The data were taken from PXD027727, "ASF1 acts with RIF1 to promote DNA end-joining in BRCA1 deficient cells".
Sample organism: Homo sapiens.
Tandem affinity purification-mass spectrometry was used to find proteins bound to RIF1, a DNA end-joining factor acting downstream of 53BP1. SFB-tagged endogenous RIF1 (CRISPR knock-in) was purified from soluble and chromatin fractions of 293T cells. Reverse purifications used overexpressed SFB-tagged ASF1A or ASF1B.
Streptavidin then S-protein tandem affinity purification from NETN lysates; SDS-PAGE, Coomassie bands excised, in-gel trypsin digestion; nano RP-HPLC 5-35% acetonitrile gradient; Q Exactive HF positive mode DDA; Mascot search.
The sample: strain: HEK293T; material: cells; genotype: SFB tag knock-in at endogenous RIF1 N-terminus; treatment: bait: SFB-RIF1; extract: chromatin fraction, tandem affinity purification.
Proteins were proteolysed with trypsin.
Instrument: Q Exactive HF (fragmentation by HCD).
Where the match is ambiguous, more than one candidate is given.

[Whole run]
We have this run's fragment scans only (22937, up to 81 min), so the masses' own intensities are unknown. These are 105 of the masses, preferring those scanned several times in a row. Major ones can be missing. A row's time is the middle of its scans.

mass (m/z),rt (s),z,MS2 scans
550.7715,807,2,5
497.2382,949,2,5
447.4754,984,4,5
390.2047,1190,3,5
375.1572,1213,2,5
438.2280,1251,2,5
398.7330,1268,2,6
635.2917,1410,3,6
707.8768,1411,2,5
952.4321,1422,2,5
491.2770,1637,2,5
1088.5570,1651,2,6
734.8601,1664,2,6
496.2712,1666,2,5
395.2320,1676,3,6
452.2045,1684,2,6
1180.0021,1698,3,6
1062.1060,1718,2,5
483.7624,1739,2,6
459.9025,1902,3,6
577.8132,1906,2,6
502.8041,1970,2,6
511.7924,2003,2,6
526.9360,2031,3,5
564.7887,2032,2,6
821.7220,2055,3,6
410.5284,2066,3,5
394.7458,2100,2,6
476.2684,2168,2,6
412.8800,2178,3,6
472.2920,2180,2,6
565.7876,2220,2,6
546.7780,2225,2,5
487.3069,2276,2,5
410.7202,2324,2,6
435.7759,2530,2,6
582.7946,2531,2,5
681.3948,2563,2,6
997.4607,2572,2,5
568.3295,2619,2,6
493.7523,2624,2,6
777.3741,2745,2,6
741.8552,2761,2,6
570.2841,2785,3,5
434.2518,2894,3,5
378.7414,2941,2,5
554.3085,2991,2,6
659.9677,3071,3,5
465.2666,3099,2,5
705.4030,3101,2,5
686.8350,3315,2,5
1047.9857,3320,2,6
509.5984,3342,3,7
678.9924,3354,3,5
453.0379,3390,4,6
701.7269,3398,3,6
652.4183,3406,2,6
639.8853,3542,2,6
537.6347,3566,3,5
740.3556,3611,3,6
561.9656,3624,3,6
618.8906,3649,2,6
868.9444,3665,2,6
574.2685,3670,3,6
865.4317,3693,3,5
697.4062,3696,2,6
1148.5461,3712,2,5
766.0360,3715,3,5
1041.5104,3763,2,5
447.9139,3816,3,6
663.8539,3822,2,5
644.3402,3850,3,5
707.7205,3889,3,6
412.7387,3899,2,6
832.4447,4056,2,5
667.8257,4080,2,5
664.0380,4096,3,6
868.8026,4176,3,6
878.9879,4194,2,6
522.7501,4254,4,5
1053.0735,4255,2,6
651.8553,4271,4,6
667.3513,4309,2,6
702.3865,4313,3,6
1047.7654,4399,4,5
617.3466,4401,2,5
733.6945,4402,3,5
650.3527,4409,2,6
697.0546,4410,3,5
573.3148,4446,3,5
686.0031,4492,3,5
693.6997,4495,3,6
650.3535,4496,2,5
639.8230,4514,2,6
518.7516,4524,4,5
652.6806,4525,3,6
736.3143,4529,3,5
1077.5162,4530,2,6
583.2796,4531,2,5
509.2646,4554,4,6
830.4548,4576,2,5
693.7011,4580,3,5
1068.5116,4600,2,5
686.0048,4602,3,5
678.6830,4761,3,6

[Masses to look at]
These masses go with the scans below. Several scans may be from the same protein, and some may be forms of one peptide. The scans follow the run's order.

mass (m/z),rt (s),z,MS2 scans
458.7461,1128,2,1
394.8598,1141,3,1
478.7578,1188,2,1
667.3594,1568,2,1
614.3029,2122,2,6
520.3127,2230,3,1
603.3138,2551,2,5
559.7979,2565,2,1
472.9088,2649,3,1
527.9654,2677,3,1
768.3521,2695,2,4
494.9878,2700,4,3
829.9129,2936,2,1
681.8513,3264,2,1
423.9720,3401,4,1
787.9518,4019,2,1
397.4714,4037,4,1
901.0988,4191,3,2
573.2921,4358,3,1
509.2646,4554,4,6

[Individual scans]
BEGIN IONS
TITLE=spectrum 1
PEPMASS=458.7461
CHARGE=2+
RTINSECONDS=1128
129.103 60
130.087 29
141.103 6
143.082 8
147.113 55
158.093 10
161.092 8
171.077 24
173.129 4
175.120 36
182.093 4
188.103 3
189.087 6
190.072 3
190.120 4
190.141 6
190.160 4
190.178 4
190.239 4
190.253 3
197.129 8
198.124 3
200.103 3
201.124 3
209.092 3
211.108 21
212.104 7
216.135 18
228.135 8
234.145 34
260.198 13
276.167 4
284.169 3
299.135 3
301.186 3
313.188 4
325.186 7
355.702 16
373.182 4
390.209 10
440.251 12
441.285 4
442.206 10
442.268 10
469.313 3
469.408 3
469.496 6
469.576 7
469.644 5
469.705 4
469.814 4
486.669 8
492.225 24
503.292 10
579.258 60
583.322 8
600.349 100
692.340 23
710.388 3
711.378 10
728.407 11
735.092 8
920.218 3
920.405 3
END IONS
Peptide matches:
1. STQPLNTR (0.99)
Protein: Wings apart-like protein homolog (WAPL, Q7Z5K2)
Annotation: 158.093 y1-17, 161.092 a2, 171.077 b2-18, 175.120 y1, 189.087 b2, 276.167 y2, 299.135 b3-18, 325.186 internal PLN, 355.702 y6-18(2+), 373.182 y3-17, 390.209 y3, 440.251 internal TQPL, 503.292 y4, 583.322 y5-17, 600.349 y5, 710.388 y6-18, 711.378 y6-17, 728.407 y6

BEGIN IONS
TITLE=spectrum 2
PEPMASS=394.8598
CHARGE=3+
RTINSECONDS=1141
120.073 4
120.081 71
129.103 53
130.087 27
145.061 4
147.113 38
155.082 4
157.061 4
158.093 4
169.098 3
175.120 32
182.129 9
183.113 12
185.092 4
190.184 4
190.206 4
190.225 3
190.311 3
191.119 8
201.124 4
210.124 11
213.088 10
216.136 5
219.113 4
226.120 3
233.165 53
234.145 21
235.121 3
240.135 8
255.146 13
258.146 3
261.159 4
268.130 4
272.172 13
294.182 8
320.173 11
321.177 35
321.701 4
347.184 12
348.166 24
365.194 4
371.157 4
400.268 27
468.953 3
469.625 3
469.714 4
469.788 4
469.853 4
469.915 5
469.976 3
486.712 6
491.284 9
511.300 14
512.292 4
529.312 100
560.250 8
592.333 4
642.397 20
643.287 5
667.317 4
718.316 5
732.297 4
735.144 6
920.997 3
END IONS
Peptide matches: unassigned

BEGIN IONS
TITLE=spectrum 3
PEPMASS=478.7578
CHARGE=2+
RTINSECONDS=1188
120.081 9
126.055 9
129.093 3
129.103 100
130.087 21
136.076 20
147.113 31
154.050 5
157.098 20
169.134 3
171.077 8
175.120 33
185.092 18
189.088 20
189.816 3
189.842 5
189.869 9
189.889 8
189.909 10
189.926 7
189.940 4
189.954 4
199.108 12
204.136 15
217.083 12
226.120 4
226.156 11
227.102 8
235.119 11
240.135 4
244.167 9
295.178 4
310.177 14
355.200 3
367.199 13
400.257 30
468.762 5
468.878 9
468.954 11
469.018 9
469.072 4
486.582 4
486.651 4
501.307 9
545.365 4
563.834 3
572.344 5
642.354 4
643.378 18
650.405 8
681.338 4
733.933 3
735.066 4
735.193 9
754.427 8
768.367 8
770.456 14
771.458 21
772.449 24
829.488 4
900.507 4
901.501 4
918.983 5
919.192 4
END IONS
Peptide matches:
1. SPEAATPVGK (0.99)
Protein: Protein TASOR 2 (TASOR2, Q5VWN6)
Annotation: 129.103 y1-18, 130.087 y1-17, 147.113 y1, 157.098 a2, 185.092 b2, 204.136 y2, 355.200 internal TPVG, 400.257 y4, 501.307 y5, 572.344 y6, 643.378 y7

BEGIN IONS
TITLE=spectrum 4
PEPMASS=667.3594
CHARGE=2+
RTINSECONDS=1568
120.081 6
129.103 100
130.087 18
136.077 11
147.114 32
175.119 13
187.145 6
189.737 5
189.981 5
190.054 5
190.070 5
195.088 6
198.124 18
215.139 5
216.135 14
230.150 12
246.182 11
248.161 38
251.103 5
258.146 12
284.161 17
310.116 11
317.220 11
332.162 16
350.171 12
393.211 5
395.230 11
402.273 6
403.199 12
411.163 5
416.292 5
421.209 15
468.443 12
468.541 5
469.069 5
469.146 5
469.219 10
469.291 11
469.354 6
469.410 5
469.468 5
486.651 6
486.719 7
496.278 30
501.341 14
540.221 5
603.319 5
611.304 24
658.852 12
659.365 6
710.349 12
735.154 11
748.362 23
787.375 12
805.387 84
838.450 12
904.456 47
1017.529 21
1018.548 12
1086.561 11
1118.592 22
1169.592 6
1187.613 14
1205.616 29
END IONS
Peptide matches:
1. KSTLVGHDTFTK (0.99)
Protein: Streptavidin (P22629, Streptomyces avidinii), a common contaminant
Annotation: 120.081 immonium F, 129.103 y1-18, 130.087 y1-17, 147.114 y1, 187.145 internal TL-28, 195.088 internal GH, 198.124 b2-18, 215.139 internal TL, 216.135 b2, 230.150 y2-18, 248.161 y2, 310.116 internal GHD, 332.162 internal TFT-18, 350.171 internal TFT, 395.230 y3, 403.199 y7(2+), 411.163 internal GHDT, 496.278 y4, 603.319 y11(2+), 611.304 y5, 658.852 parent-17(2+), 748.362 y6, 787.375 y7-18, 805.387 y7, 838.450 b8, 904.456 y8, 1017.529 y9, 1086.561 b10, 1118.592 y10, 1169.592 b11-18, 1187.613 b11, 1205.616 y11

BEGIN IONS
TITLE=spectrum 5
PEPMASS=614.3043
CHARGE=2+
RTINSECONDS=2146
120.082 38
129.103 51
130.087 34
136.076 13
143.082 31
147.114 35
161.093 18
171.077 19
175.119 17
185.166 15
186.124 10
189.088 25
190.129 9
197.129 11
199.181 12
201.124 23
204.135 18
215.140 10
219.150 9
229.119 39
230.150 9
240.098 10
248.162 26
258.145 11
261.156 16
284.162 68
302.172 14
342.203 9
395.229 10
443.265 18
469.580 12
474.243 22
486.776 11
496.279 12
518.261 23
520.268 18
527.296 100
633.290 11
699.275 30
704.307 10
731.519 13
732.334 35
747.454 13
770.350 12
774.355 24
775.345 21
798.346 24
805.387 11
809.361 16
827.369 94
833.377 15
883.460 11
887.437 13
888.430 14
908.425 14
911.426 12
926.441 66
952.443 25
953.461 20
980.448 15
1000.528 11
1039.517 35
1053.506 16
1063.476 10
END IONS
Against scan 4, this peptide measures about 106.11 Da lighter. Recurring here: that scan's y1, y2, y3 and y4. Shifted by that mass: scan 4's b8 to 732.334 (b7 here), b10 to 980.448 (b9 here).
Peptide matches:
1. STLVGHDTFTK plus a sodium ion in place of a proton (+21.982 Da), site not determined (0.90)
Protein: Streptavidin (P22629, Streptomyces avidinii), a common contaminant
Annotation: 120.082 immonium F, 129.103 y1-18, 130.087 y1-17, 147.114 y1, 161.093 a2, 171.077 b2-18, 189.088 b2, 197.129 internal TL-18, 215.140 internal TL, 230.150 y2-18, 248.162 y2, 284.162 b3-18, 302.172 b3, 395.229 y3, 496.279 y4, 520.268 y9(2+), 633.290 y5, 732.334 b7, 770.350 y6, 805.387 a8, 809.361 y7-18, 827.369 y7, 833.377 b8, 908.425 y8-18, 926.441 y8, 980.448 b9, 1039.517 y9, 1063.476 b10-18

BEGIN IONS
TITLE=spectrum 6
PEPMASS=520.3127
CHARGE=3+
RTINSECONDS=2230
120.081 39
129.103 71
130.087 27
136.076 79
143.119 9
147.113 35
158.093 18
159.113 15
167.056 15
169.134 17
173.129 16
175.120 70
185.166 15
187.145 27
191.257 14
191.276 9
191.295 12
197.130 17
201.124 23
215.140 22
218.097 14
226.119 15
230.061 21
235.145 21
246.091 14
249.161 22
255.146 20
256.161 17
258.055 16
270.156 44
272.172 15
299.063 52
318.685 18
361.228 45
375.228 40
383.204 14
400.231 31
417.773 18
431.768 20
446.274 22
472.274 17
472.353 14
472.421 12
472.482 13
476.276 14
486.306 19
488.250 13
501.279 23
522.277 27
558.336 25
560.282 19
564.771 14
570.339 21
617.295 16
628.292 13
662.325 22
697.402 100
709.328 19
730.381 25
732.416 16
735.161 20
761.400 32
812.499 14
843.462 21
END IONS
Peptide matches:
1. RRPEPIIPVTQPR (0.99)
Protein: Symplekin (SYMPK, Q92797)
Annotation: 158.093 y1-17, 175.120 y1, 255.146 y2-17, 270.156 b4(2+), 272.172 y2, 318.685 b5(2+), 375.228 b6(2+), 383.204 y3-17, 400.231 y3, 431.768 b7(2+), 501.279 y4, 522.277 b4-17, 697.402 y6, 732.416 b6-17

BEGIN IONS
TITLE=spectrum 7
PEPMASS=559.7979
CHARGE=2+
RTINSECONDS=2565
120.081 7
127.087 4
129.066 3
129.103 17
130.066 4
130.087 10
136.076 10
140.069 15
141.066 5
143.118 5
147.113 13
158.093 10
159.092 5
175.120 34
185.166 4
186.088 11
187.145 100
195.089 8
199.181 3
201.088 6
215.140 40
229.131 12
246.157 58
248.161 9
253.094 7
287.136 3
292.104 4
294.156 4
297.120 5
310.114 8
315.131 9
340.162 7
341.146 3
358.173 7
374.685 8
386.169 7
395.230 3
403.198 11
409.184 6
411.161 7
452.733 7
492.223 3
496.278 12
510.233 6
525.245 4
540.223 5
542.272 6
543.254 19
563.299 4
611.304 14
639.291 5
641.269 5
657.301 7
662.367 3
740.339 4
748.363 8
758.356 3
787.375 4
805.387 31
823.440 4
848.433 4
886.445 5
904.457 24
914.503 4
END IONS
Relative to scan 4, the neutral mass is about 215.12 Da lighter. Shared peaks include scan 4's y2, y3, y4, y5, y6, y7, y7(2+) and y8.
Peptide matches:
1. TLVGHDTFTK (0.99)
Protein: Streptavidin (P22629, Streptomyces avidinii), a common contaminant
Annotation: 120.081 immonium F, 129.103 y1-18, 130.087 y1-17, 147.113 y1, 187.145 a2, 195.089 internal GH, 215.140 b2, 248.161 y2, 253.094 internal HD, 294.156 internal VGH, 310.114 internal GHD, 374.685 y6(2+), 395.230 y3, 403.198 y7(2+), 409.184 internal VGHD, 411.161 internal GHDT, 452.733 y8(2+), 496.278 y4, 611.304 y5, 748.363 y6, 787.375 y7-18, 805.387 y7, 886.445 y8-18, 904.457 y8

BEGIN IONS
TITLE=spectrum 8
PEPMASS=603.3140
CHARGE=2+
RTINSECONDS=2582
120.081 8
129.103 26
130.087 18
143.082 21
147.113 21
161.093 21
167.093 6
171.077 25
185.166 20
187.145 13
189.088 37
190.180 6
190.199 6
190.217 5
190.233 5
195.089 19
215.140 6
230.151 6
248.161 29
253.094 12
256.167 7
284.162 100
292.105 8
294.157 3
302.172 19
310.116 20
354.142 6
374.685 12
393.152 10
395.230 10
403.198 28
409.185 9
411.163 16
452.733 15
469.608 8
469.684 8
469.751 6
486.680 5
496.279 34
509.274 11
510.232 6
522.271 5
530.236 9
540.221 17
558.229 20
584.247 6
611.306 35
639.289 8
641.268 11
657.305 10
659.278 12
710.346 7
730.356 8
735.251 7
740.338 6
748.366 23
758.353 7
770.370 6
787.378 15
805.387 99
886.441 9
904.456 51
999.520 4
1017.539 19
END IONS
Against scan 5, the neutral mass is about 21.98 Da lighter. The peaks in common include scan 5's b2, b3, y1, y2, y3 and y4. Moved by the same mass: that scan's b7 to 710.346, y5 to 611.306, y6 to 748.366, y7 to 805.387, y8 to 904.456.
Peptide matches:
1. STLVGHDTFTK (0.99)
Protein: Streptavidin (P22629, Streptomyces avidinii), a common contaminant
Annotation: 120.081 immonium F, 129.103 y1-18, 130.087 y1-17, 147.113 y1, 161.093 a2, 167.093 internal GH-28, 171.077 b2-18, 187.145 internal TL-28, 189.088 b2, 195.089 internal GH, 215.140 internal TL, 230.151 y2-18, 248.161 y2, 253.094 internal HD, 284.162 b3-18, 294.157 internal VGH, 302.172 b3, 310.116 internal GHD, 354.142 internal HDT, 374.685 y6(2+), 395.230 y3, 403.198 y7(2+), 409.185 internal VGHD, 411.163 internal GHDT, 452.733 y8(2+), 496.279 y4, 509.274 y9(2+), 611.306 y5, 710.346 b7, 730.356 y6-18, 748.366 y6, 787.378 y7-18, 805.387 y7, 886.441 y8-18, 904.456 y8, 999.520 y9-18, 1017.539 y9

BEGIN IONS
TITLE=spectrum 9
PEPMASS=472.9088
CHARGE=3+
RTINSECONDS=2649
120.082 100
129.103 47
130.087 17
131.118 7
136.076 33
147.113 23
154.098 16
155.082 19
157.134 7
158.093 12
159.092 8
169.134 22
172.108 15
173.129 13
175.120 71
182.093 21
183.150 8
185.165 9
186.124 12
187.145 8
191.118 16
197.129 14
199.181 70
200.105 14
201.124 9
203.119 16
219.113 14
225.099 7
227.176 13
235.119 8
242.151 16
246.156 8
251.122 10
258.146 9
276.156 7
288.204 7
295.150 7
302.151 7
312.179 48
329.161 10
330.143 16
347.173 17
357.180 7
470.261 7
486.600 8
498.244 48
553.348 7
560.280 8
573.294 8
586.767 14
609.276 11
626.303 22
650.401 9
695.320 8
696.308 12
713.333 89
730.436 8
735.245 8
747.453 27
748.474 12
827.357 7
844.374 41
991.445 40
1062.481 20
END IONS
Peptide matches:
1. IIQAFMSQGEHR (0.99)
Protein: Protein ELYS (AHCTF1, Q8WYP5)
Annotation: 120.082 immonium F, 158.093 y1-17, 172.108 internal QA-28, 175.120 y1, 191.118 internal AF-28, 199.181 a2, 200.105 internal QA, 219.113 internal AF, 227.176 b2, 242.151 internal IQ, 295.150 y2-17, 312.179 y2, 347.173 internal QAF, 498.244 y4, 586.767 y10-18(2+), 609.276 y5-17, 626.303 y5, 695.320 y6-18, 696.308 y6-17, 713.333 y6, 827.357 y7-17, 844.374 y7, 991.445 y8, 1062.481 y9

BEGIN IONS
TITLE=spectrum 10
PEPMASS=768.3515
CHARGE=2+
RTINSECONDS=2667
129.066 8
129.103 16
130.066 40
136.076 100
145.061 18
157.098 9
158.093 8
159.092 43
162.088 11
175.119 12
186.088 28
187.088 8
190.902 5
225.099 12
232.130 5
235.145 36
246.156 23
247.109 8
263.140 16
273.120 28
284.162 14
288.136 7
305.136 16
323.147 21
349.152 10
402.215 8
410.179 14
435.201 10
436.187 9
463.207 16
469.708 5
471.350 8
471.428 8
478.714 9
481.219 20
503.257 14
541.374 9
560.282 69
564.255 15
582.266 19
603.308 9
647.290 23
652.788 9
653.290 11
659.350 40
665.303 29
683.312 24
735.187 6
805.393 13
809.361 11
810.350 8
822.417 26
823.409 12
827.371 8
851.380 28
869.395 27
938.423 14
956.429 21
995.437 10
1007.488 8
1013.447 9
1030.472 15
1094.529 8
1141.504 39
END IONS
Peptide matches:
1. NAHSATTWSGQYVGG (0.99)
Protein: Streptavidin (P22629, Streptomyces avidinii), a common contaminant
Annotation: 129.103 internal VG-28, 136.076 immonium Y, 145.061 internal SG, 157.098 internal VG, 158.093 a2, 159.092 immonium W, 186.088 b2, 225.099 internal HS, 232.130 y3, 235.145 internal YV-28, 263.140 internal YV, 273.120 internal SGQ, 288.136 internal TW, 305.136 b3-18, 323.147 b3, 349.152 internal GQY, 410.179 b4, 435.201 b8(2+), 436.187 internal SGQY, 463.207 b5-18, 469.708 b9-18(2+), 478.714 b9(2+), 481.219 b5, 564.255 b6-18, 582.266 b6, 652.788 b12(2+), 653.290 b12(2+)+i, 665.303 b7-18, 683.312 b7, 851.380 b8-18, 869.395 b8, 938.423 b9-18, 956.429 b9, 995.437 b10-18, 1013.447 b10, 1141.504 b11

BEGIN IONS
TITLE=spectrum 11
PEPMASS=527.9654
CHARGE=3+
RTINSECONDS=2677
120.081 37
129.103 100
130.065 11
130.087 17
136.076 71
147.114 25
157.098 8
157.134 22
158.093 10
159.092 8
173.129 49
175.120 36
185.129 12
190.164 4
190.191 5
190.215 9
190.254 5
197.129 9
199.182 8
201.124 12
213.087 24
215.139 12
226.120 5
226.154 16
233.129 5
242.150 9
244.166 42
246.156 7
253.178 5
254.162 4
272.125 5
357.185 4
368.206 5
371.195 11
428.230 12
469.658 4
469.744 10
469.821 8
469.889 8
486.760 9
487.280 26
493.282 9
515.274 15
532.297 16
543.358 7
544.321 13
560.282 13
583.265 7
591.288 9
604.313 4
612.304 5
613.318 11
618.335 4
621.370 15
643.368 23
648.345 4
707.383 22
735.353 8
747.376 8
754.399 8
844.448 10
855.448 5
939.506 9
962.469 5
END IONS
Peptide matches:
1. RPNFKPDIQEIPK (0.99)
Protein: Wings apart-like protein homolog (WAPL, Q7Z5K2)
Annotation: 120.081 immonium F, 129.103 y1-18, 130.087 y1-17, 147.114 y1, 226.154 y2-18, 244.166 y2, 254.162 b2, 368.206 b3, 371.195 internal IQE, 428.230 b7(2+), 487.280 a4, 515.274 b4, 604.313 b10-18(2+), 613.318 b10(2+), 643.368 b5, 855.448 b7

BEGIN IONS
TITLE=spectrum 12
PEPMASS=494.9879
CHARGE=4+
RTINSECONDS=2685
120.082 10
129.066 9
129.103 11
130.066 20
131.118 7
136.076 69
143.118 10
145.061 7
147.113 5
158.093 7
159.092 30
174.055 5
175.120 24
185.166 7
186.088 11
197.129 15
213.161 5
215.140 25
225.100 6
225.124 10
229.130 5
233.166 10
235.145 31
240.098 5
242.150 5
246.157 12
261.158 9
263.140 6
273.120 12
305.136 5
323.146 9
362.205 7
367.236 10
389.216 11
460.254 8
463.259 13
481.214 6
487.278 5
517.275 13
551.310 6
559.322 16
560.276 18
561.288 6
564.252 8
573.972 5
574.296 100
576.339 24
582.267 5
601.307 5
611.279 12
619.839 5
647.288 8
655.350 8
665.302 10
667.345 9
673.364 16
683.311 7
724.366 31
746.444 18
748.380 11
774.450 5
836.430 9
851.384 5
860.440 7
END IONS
Relative to scan 10, this peptide measures about 441.23 Da heavier. The peaks in common include that scan's b2, b3, b5, b6 and b7. Shifted by that mass: that scan's y3 to 673.364 (y7 here).
Peptide matches:
1. NAHSATTWSGQYVGGAE[Methyl]AR (0.90)
Protein: Streptavidin (P22629, Streptomyces avidinii), a common contaminant
Annotation: 129.066 internal GA, 136.076 immonium Y, 145.061 internal SG, 158.093 a2, 159.092 immonium W, 175.120 y1, 186.088 b2, 225.100 internal HS, 229.130 y2-17, 235.145 internal YV-28, 246.157 y2, 263.140 internal YV, 273.120 internal SGQ, 305.136 b3-18, 323.146 b3, 389.216 y3, 460.254 y4, 481.214 b5, 517.275 y5, 564.252 b6-18, 574.296 y6, 582.267 b6, 655.350 y7-18, 665.302 b7-18, 673.364 y7, 683.311 b7, 836.430 y8, 851.384 b8-18

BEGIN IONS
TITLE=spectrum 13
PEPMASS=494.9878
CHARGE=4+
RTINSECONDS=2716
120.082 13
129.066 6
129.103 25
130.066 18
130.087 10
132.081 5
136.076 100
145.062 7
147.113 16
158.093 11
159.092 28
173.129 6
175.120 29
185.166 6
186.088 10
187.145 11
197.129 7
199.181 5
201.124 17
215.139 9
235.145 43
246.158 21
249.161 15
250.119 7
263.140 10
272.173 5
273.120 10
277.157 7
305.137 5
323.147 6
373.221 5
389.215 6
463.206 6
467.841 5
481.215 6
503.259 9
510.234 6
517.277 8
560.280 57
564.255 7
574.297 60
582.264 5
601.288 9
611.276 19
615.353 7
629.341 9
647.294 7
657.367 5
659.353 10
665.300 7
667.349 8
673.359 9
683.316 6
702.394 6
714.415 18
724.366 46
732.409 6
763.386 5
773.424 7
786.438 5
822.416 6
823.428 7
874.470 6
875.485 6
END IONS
Same precursor as scan 12. The peaks in common include scan 12's b6, b7, y1, y2, y3, y5, y6 and y7.
Peptide matches:
1. NAHSATTWSGQYVGGAE[Methyl]AR (0.80)
Protein: Streptavidin (P22629, Streptomyces avidinii), a common contaminant, if the peptide is right
Annotation: 136.076 immonium Y, 158.093 a2, 159.092 immonium W, 175.120 y1, 186.088 b2, 246.158 y2, 273.120 internal SGQ, 305.137 b3-18, 323.147 b3, 389.215 y3, 463.206 b5-18, 481.215 b5, 517.277 y5, 564.255 b6-18, 574.297 y6, 582.264 b6, 665.300 b7-18, 673.359 y7, 683.316 b7

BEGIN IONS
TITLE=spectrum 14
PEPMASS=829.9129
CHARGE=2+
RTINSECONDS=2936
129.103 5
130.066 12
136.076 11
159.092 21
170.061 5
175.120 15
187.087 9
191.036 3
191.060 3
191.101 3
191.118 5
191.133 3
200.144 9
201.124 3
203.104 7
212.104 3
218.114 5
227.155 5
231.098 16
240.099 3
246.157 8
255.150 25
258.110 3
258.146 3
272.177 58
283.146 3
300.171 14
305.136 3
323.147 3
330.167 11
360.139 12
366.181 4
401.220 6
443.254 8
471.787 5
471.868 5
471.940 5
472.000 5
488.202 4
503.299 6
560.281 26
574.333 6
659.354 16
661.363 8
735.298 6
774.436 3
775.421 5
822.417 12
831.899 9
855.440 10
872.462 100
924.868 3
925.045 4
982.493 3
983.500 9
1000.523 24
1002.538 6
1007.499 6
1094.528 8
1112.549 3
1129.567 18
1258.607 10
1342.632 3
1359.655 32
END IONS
Peptide matches:
1. WITEEQPNSATNLR (0.99)
Protein: Protein ELYS (AHCTF1, Q8WYP5)
Annotation: 159.092 immonium W, 175.120 y1, 203.104 internal TE-28, 212.104 internal PN, 231.098 internal TE, 240.099 internal EQ-18, 258.110 internal EQ, 272.177 a2, 300.171 b2, 360.139 internal TEE, 401.220 b3, 488.202 internal TEEQ, 503.299 y4, 574.333 y5, 661.363 y6, 855.440 y8-17, 872.462 y8, 983.500 y9-17, 1000.523 y9, 1129.567 y10, 1258.607 y11, 1342.632 y12-17, 1359.655 y12

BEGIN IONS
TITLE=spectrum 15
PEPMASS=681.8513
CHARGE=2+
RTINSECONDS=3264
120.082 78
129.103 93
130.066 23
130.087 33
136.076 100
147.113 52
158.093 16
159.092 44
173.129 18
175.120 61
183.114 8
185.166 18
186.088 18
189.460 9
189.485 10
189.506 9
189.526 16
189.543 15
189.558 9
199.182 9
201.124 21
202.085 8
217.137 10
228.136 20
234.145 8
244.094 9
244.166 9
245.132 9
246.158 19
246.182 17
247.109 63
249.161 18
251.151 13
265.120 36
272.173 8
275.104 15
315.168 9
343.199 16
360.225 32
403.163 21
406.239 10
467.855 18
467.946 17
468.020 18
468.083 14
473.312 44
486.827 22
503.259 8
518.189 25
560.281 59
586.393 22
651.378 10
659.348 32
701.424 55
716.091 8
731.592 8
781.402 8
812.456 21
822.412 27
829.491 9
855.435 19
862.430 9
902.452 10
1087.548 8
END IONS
Peptide matches:
1. KADLDMDLLNSK (0.90)
Protein: Chromodomain-helicase-DNA-binding protein 8 (CHD8, Q9HCK8)
Annotation: 129.103 y1-18, 130.087 y1-17, 147.113 y1, 183.114 b2-17, 234.145 y2, 315.168 b3

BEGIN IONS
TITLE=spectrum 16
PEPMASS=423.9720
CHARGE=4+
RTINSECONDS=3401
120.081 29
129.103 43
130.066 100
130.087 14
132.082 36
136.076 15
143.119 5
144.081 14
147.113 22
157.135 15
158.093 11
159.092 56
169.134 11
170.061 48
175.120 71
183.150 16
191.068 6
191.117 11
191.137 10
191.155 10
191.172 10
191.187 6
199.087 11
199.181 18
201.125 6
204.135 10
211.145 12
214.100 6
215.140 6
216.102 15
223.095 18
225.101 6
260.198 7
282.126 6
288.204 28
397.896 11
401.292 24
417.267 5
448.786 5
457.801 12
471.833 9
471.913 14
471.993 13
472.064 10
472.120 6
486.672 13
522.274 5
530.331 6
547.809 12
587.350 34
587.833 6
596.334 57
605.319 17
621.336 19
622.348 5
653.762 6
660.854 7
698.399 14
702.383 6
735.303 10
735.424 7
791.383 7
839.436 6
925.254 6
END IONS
Peptide matches:
1. WWEPVRHDGELLR (0.99)
Protein: Chromodomain-helicase-DNA-binding protein 8 (CHD8, Q9HCK8)
Annotation: 158.093 y1-17, 159.092 immonium W, 175.120 y1, 288.204 y2, 397.896 y10(3+), 401.292 y3, 530.331 y4, 547.809 y9(2+), 587.350 y5, 596.334 y10(2+), 605.319 internal PVRHD, 660.854 y11(2+), 702.383 y6, 839.436 y7

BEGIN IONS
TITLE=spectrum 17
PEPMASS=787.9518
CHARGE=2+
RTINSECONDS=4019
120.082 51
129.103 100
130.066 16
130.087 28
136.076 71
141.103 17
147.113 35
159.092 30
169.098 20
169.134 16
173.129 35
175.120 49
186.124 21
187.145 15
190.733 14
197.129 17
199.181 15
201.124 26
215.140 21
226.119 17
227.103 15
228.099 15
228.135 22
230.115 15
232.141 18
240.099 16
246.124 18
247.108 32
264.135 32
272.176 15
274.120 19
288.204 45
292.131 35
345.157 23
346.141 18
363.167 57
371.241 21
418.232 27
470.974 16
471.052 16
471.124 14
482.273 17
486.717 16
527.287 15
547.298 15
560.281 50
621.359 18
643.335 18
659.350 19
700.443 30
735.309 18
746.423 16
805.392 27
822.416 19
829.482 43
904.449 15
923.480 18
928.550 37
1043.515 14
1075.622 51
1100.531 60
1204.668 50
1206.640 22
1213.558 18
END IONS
Peptide matches:
1. KGGKEFVEAVLELR (0.99)
Protein: Core histone macro-H2A.1 (MACROH2A1, O75367)
Annotation: 120.082 immonium F, 169.098 b2-17, 175.120 y1, 186.124 b2, 226.119 b3-17, 288.204 y2, 371.241 b4, 482.273 b5-18, 700.443 y6, 746.423 b7, 829.482 y7, 928.550 y8, 1075.622 y9, 1204.668 y10

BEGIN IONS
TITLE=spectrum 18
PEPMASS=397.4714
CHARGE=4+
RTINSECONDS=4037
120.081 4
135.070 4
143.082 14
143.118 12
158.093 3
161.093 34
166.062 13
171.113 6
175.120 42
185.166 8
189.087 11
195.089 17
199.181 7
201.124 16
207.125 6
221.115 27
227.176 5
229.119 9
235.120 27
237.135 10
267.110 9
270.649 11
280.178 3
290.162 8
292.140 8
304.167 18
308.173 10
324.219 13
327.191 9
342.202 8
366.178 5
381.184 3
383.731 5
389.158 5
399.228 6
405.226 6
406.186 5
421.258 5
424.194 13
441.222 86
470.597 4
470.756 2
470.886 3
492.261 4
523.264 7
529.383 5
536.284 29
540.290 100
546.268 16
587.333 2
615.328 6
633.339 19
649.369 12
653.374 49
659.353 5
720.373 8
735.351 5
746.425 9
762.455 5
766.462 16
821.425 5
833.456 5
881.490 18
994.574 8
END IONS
Peptide matches:
1. TSPHGILDILVHER (0.99)
Protein: Protein ELYS (AHCTF1, Q8WYP5)
Annotation: 143.118 internal GI-28, 158.093 y1-17, 161.093 a2, 171.113 internal GI, 175.120 y1, 189.087 b2, 195.089 internal HG, 199.181 internal IL-28, 201.124 internal LD-28, 207.125 internal PH-28, 221.115 y3(2+), 227.176 internal IL, 229.119 internal LD, 235.120 internal PH, 237.135 internal VH, 267.110 internal HE, 270.649 y4(2+), 292.140 internal PHG, 308.173 internal HGI, 327.191 y5(2+), 342.202 internal ILD, 366.178 internal VHE, 383.731 y6(2+), 399.228 internal GILD, 405.226 internal PHGI, 421.258 internal HGIL, 424.194 y3-17, 441.222 y3, 523.264 y4-17, 540.290 y4, 633.339 internal PHGILD, 653.374 y5, 766.462 y6, 821.425 b8, 881.490 y7, 994.574 y8

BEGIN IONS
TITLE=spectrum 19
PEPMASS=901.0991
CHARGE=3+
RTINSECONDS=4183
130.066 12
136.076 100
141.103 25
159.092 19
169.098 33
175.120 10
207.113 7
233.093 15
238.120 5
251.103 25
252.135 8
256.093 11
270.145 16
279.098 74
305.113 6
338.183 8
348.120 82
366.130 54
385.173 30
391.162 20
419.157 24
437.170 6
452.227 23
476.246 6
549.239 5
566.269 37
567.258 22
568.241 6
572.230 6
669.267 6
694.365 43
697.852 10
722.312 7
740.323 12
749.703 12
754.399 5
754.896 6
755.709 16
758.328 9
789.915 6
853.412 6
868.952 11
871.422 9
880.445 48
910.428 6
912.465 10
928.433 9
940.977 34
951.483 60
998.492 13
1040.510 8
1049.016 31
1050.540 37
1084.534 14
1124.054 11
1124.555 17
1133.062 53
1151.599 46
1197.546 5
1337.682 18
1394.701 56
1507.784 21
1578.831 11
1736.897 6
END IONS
Peptide matches:
1. YDSAPATDGSGTALGWTVAWKNNYR (0.99)
Protein: Streptavidin (P22629, Streptomyces avidinii), a common contaminant
Annotation: 136.076 immonium Y, 141.103 internal AP-28, 159.092 immonium W, 169.098 internal AP, 175.120 y1, 251.103 a2, 252.135 internal PAT-18, 270.145 internal PAT, 279.098 b2, 338.183 y2, 348.120 b3-18, 366.130 b3, 385.173 internal PATD, 419.157 b4-18, 437.170 b4, 452.227 y3, 476.246 y7(2+), 549.239 y4-17, 566.269 y4, 694.365 y5, 697.852 y11(2+), 754.399 y12(2+), 754.896 y12(2+)+i, 789.915 y13(2+), 868.952 y15(2+), 880.445 y6, 912.465 y16(2+), 940.977 y17(2+), 951.483 y7, 998.492 y18(2+), 1040.510 y19-17(2+), 1049.016 y19(2+), 1084.534 y20(2+), 1124.054 y21-18(2+), 1124.555 y21-17(2+), 1133.062 y21(2+), 1151.599 y9, 1337.682 y10, 1394.701 y11, 1507.784 y12, 1578.831 y13, 1736.897 y15

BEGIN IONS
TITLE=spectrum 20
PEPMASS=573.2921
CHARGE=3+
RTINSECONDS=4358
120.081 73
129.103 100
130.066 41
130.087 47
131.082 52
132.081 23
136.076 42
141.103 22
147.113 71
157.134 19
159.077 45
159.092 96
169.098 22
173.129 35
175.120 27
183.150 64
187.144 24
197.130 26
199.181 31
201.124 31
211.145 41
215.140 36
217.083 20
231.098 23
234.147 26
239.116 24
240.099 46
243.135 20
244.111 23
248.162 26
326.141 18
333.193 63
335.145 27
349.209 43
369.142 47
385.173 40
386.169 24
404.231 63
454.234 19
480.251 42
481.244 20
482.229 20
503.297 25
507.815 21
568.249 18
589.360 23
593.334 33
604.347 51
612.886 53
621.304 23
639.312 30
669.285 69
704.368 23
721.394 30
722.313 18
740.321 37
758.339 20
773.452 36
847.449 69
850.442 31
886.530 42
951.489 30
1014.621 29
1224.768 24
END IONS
Peptide matches:
1. PATDGSGTALGWTVAWK (0.99)
Protein: Streptavidin (P22629, Streptomyces avidinii), a common contaminant
Annotation: 129.103 y1-18, 130.087 y1-17, 141.103 a2, 147.113 y1, 159.092 immonium W, 169.098 b2, 333.193 y2, 385.173 b4, 404.231 y3, 503.297 y4, 604.347 y5, 669.285 b8-18, 740.321 b9-18, 758.339 b9, 847.449 y7

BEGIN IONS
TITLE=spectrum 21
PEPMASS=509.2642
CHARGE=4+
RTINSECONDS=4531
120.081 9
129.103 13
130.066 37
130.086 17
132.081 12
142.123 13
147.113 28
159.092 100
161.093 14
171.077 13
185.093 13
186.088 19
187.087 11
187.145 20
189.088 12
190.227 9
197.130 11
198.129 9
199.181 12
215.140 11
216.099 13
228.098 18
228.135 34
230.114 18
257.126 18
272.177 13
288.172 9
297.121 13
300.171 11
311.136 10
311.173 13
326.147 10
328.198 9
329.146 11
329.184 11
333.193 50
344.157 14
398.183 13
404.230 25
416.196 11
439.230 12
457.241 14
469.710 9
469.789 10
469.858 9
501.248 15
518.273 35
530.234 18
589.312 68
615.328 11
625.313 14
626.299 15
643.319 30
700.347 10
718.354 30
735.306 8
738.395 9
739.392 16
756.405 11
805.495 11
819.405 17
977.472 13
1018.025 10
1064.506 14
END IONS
Peptide matches:
1. INTQWLLTSGTTEANAWK (0.99)
Protein: Streptavidin (P22629, Streptomyces avidinii), a common contaminant
Annotation: 129.103 y1-18, 130.086 y1-17, 147.113 y1, 159.092 immonium W, 161.093 internal TS-28, 171.077 internal TS-18, 186.088 internal AN, 187.145 internal LT-28, 189.088 internal TS, 197.130 internal LT-18, 215.140 internal LT, 216.099 internal NT, 228.135 b2, 230.114 internal TQ, 257.126 internal ANA, 272.177 internal WL-28, 300.171 internal WL, 311.173 b3-18, 326.147 internal NTQ-18, 329.184 b3, 333.193 y2, 344.157 internal NTQ, 398.183 internal TQW-18, 404.230 y3, 416.196 internal TQW, 439.230 b4-18, 457.241 b4, 501.248 y4-17, 518.273 y4, 530.234 internal NTQW, 589.312 y5, 615.328 a5, 625.313 b5-18, 626.299 b5-17, 643.319 b5, 700.347 y6-18, 718.354 y6, 738.395 b6-18, 756.405 b6, 819.405 y7, 977.472 y9, 1064.506 y10

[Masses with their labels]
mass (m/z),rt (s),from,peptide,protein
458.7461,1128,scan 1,STQPLNTR,WAPL
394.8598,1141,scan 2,unknown,-
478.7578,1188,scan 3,SPEAATPVGK,TASOR2
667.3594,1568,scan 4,KSTLVGHDTFTK,"Streptavidin (P22629) of Streptomyces avidinii, a contaminant"
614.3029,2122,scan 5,"STLVGHDTFTK and a sodium ion in place of a proton (+21.982 Da), position not fixed by the fragments","Streptavidin (P22629) of Streptomyces avidinii, a contaminant"
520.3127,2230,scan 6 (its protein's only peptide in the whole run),RRPEPIIPVTQPR,SYMPK (rests on one peptide)
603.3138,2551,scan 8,STLVGHDTFTK,"Streptavidin (P22629) of Streptomyces avidinii, a contaminant"
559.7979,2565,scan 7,TLVGHDTFTK,"Streptavidin (P22629) of Streptomyces avidinii, a contaminant"
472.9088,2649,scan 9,IIQAFMSQGEHR,AHCTF1
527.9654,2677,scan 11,RPNFKPDIQEIPK,WAPL
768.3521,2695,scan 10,NAHSATTWSGQYVGG,"Streptavidin (P22629) of Streptomyces avidinii, a contaminant"
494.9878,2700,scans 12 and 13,NAHSATTWSGQYVGGAE[Methyl]AR,"Streptavidin (P22629) of Streptomyces avidinii, a contaminant"
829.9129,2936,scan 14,WITEEQPNSATNLR,AHCTF1
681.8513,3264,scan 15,KADLDMDLLNSK,CHD8
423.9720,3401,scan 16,WWEPVRHDGELLR,CHD8
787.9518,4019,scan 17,KGGKEFVEAVLELR,MACROH2A1
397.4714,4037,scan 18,TSPHGILDILVHER,AHCTF1
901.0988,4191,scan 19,YDSAPATDGSGTALGWTVAWKNNYR,"Streptavidin (P22629) of Streptomyces avidinii, a contaminant"
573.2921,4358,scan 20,PATDGSGTALGWTVAWK,"Streptavidin (P22629) of Streptomyces avidinii, a contaminant"
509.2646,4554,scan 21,INTQWLLTSGTTEANAWK,"Streptavidin (P22629) of Streptomyces avidinii, a contaminant"

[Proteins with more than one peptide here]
- Scans 1 and 11: 2 peptides of Wings apart-like protein homolog (WAPL, Q7Z5K2). These scans cover residues 48-60 and 667-674 of its 1190 residues.
- Scans 4, 5, 7, 8, 10, 12, 19, 20 and 21: 8 peptides of Streptavidin (P22629, Streptomyces avidinii), a common contaminant. These scans cover residues 84-156 of its 183 residues. Scan 13 may belong here too.
- Scans 9, 14 and 18: 3 peptides of Protein ELYS (AHCTF1, Q8WYP5). These scans cover residues 440-453, 568-581 and 846-857 of its 2266 residues.
- Scans 15 and 16: 2 peptides of Chromodomain-helicase-DNA-binding protein 8 (CHD8, Q9HCK8). These scans cover residues 1380-1391 and 1923-1935 of its 2581 residues.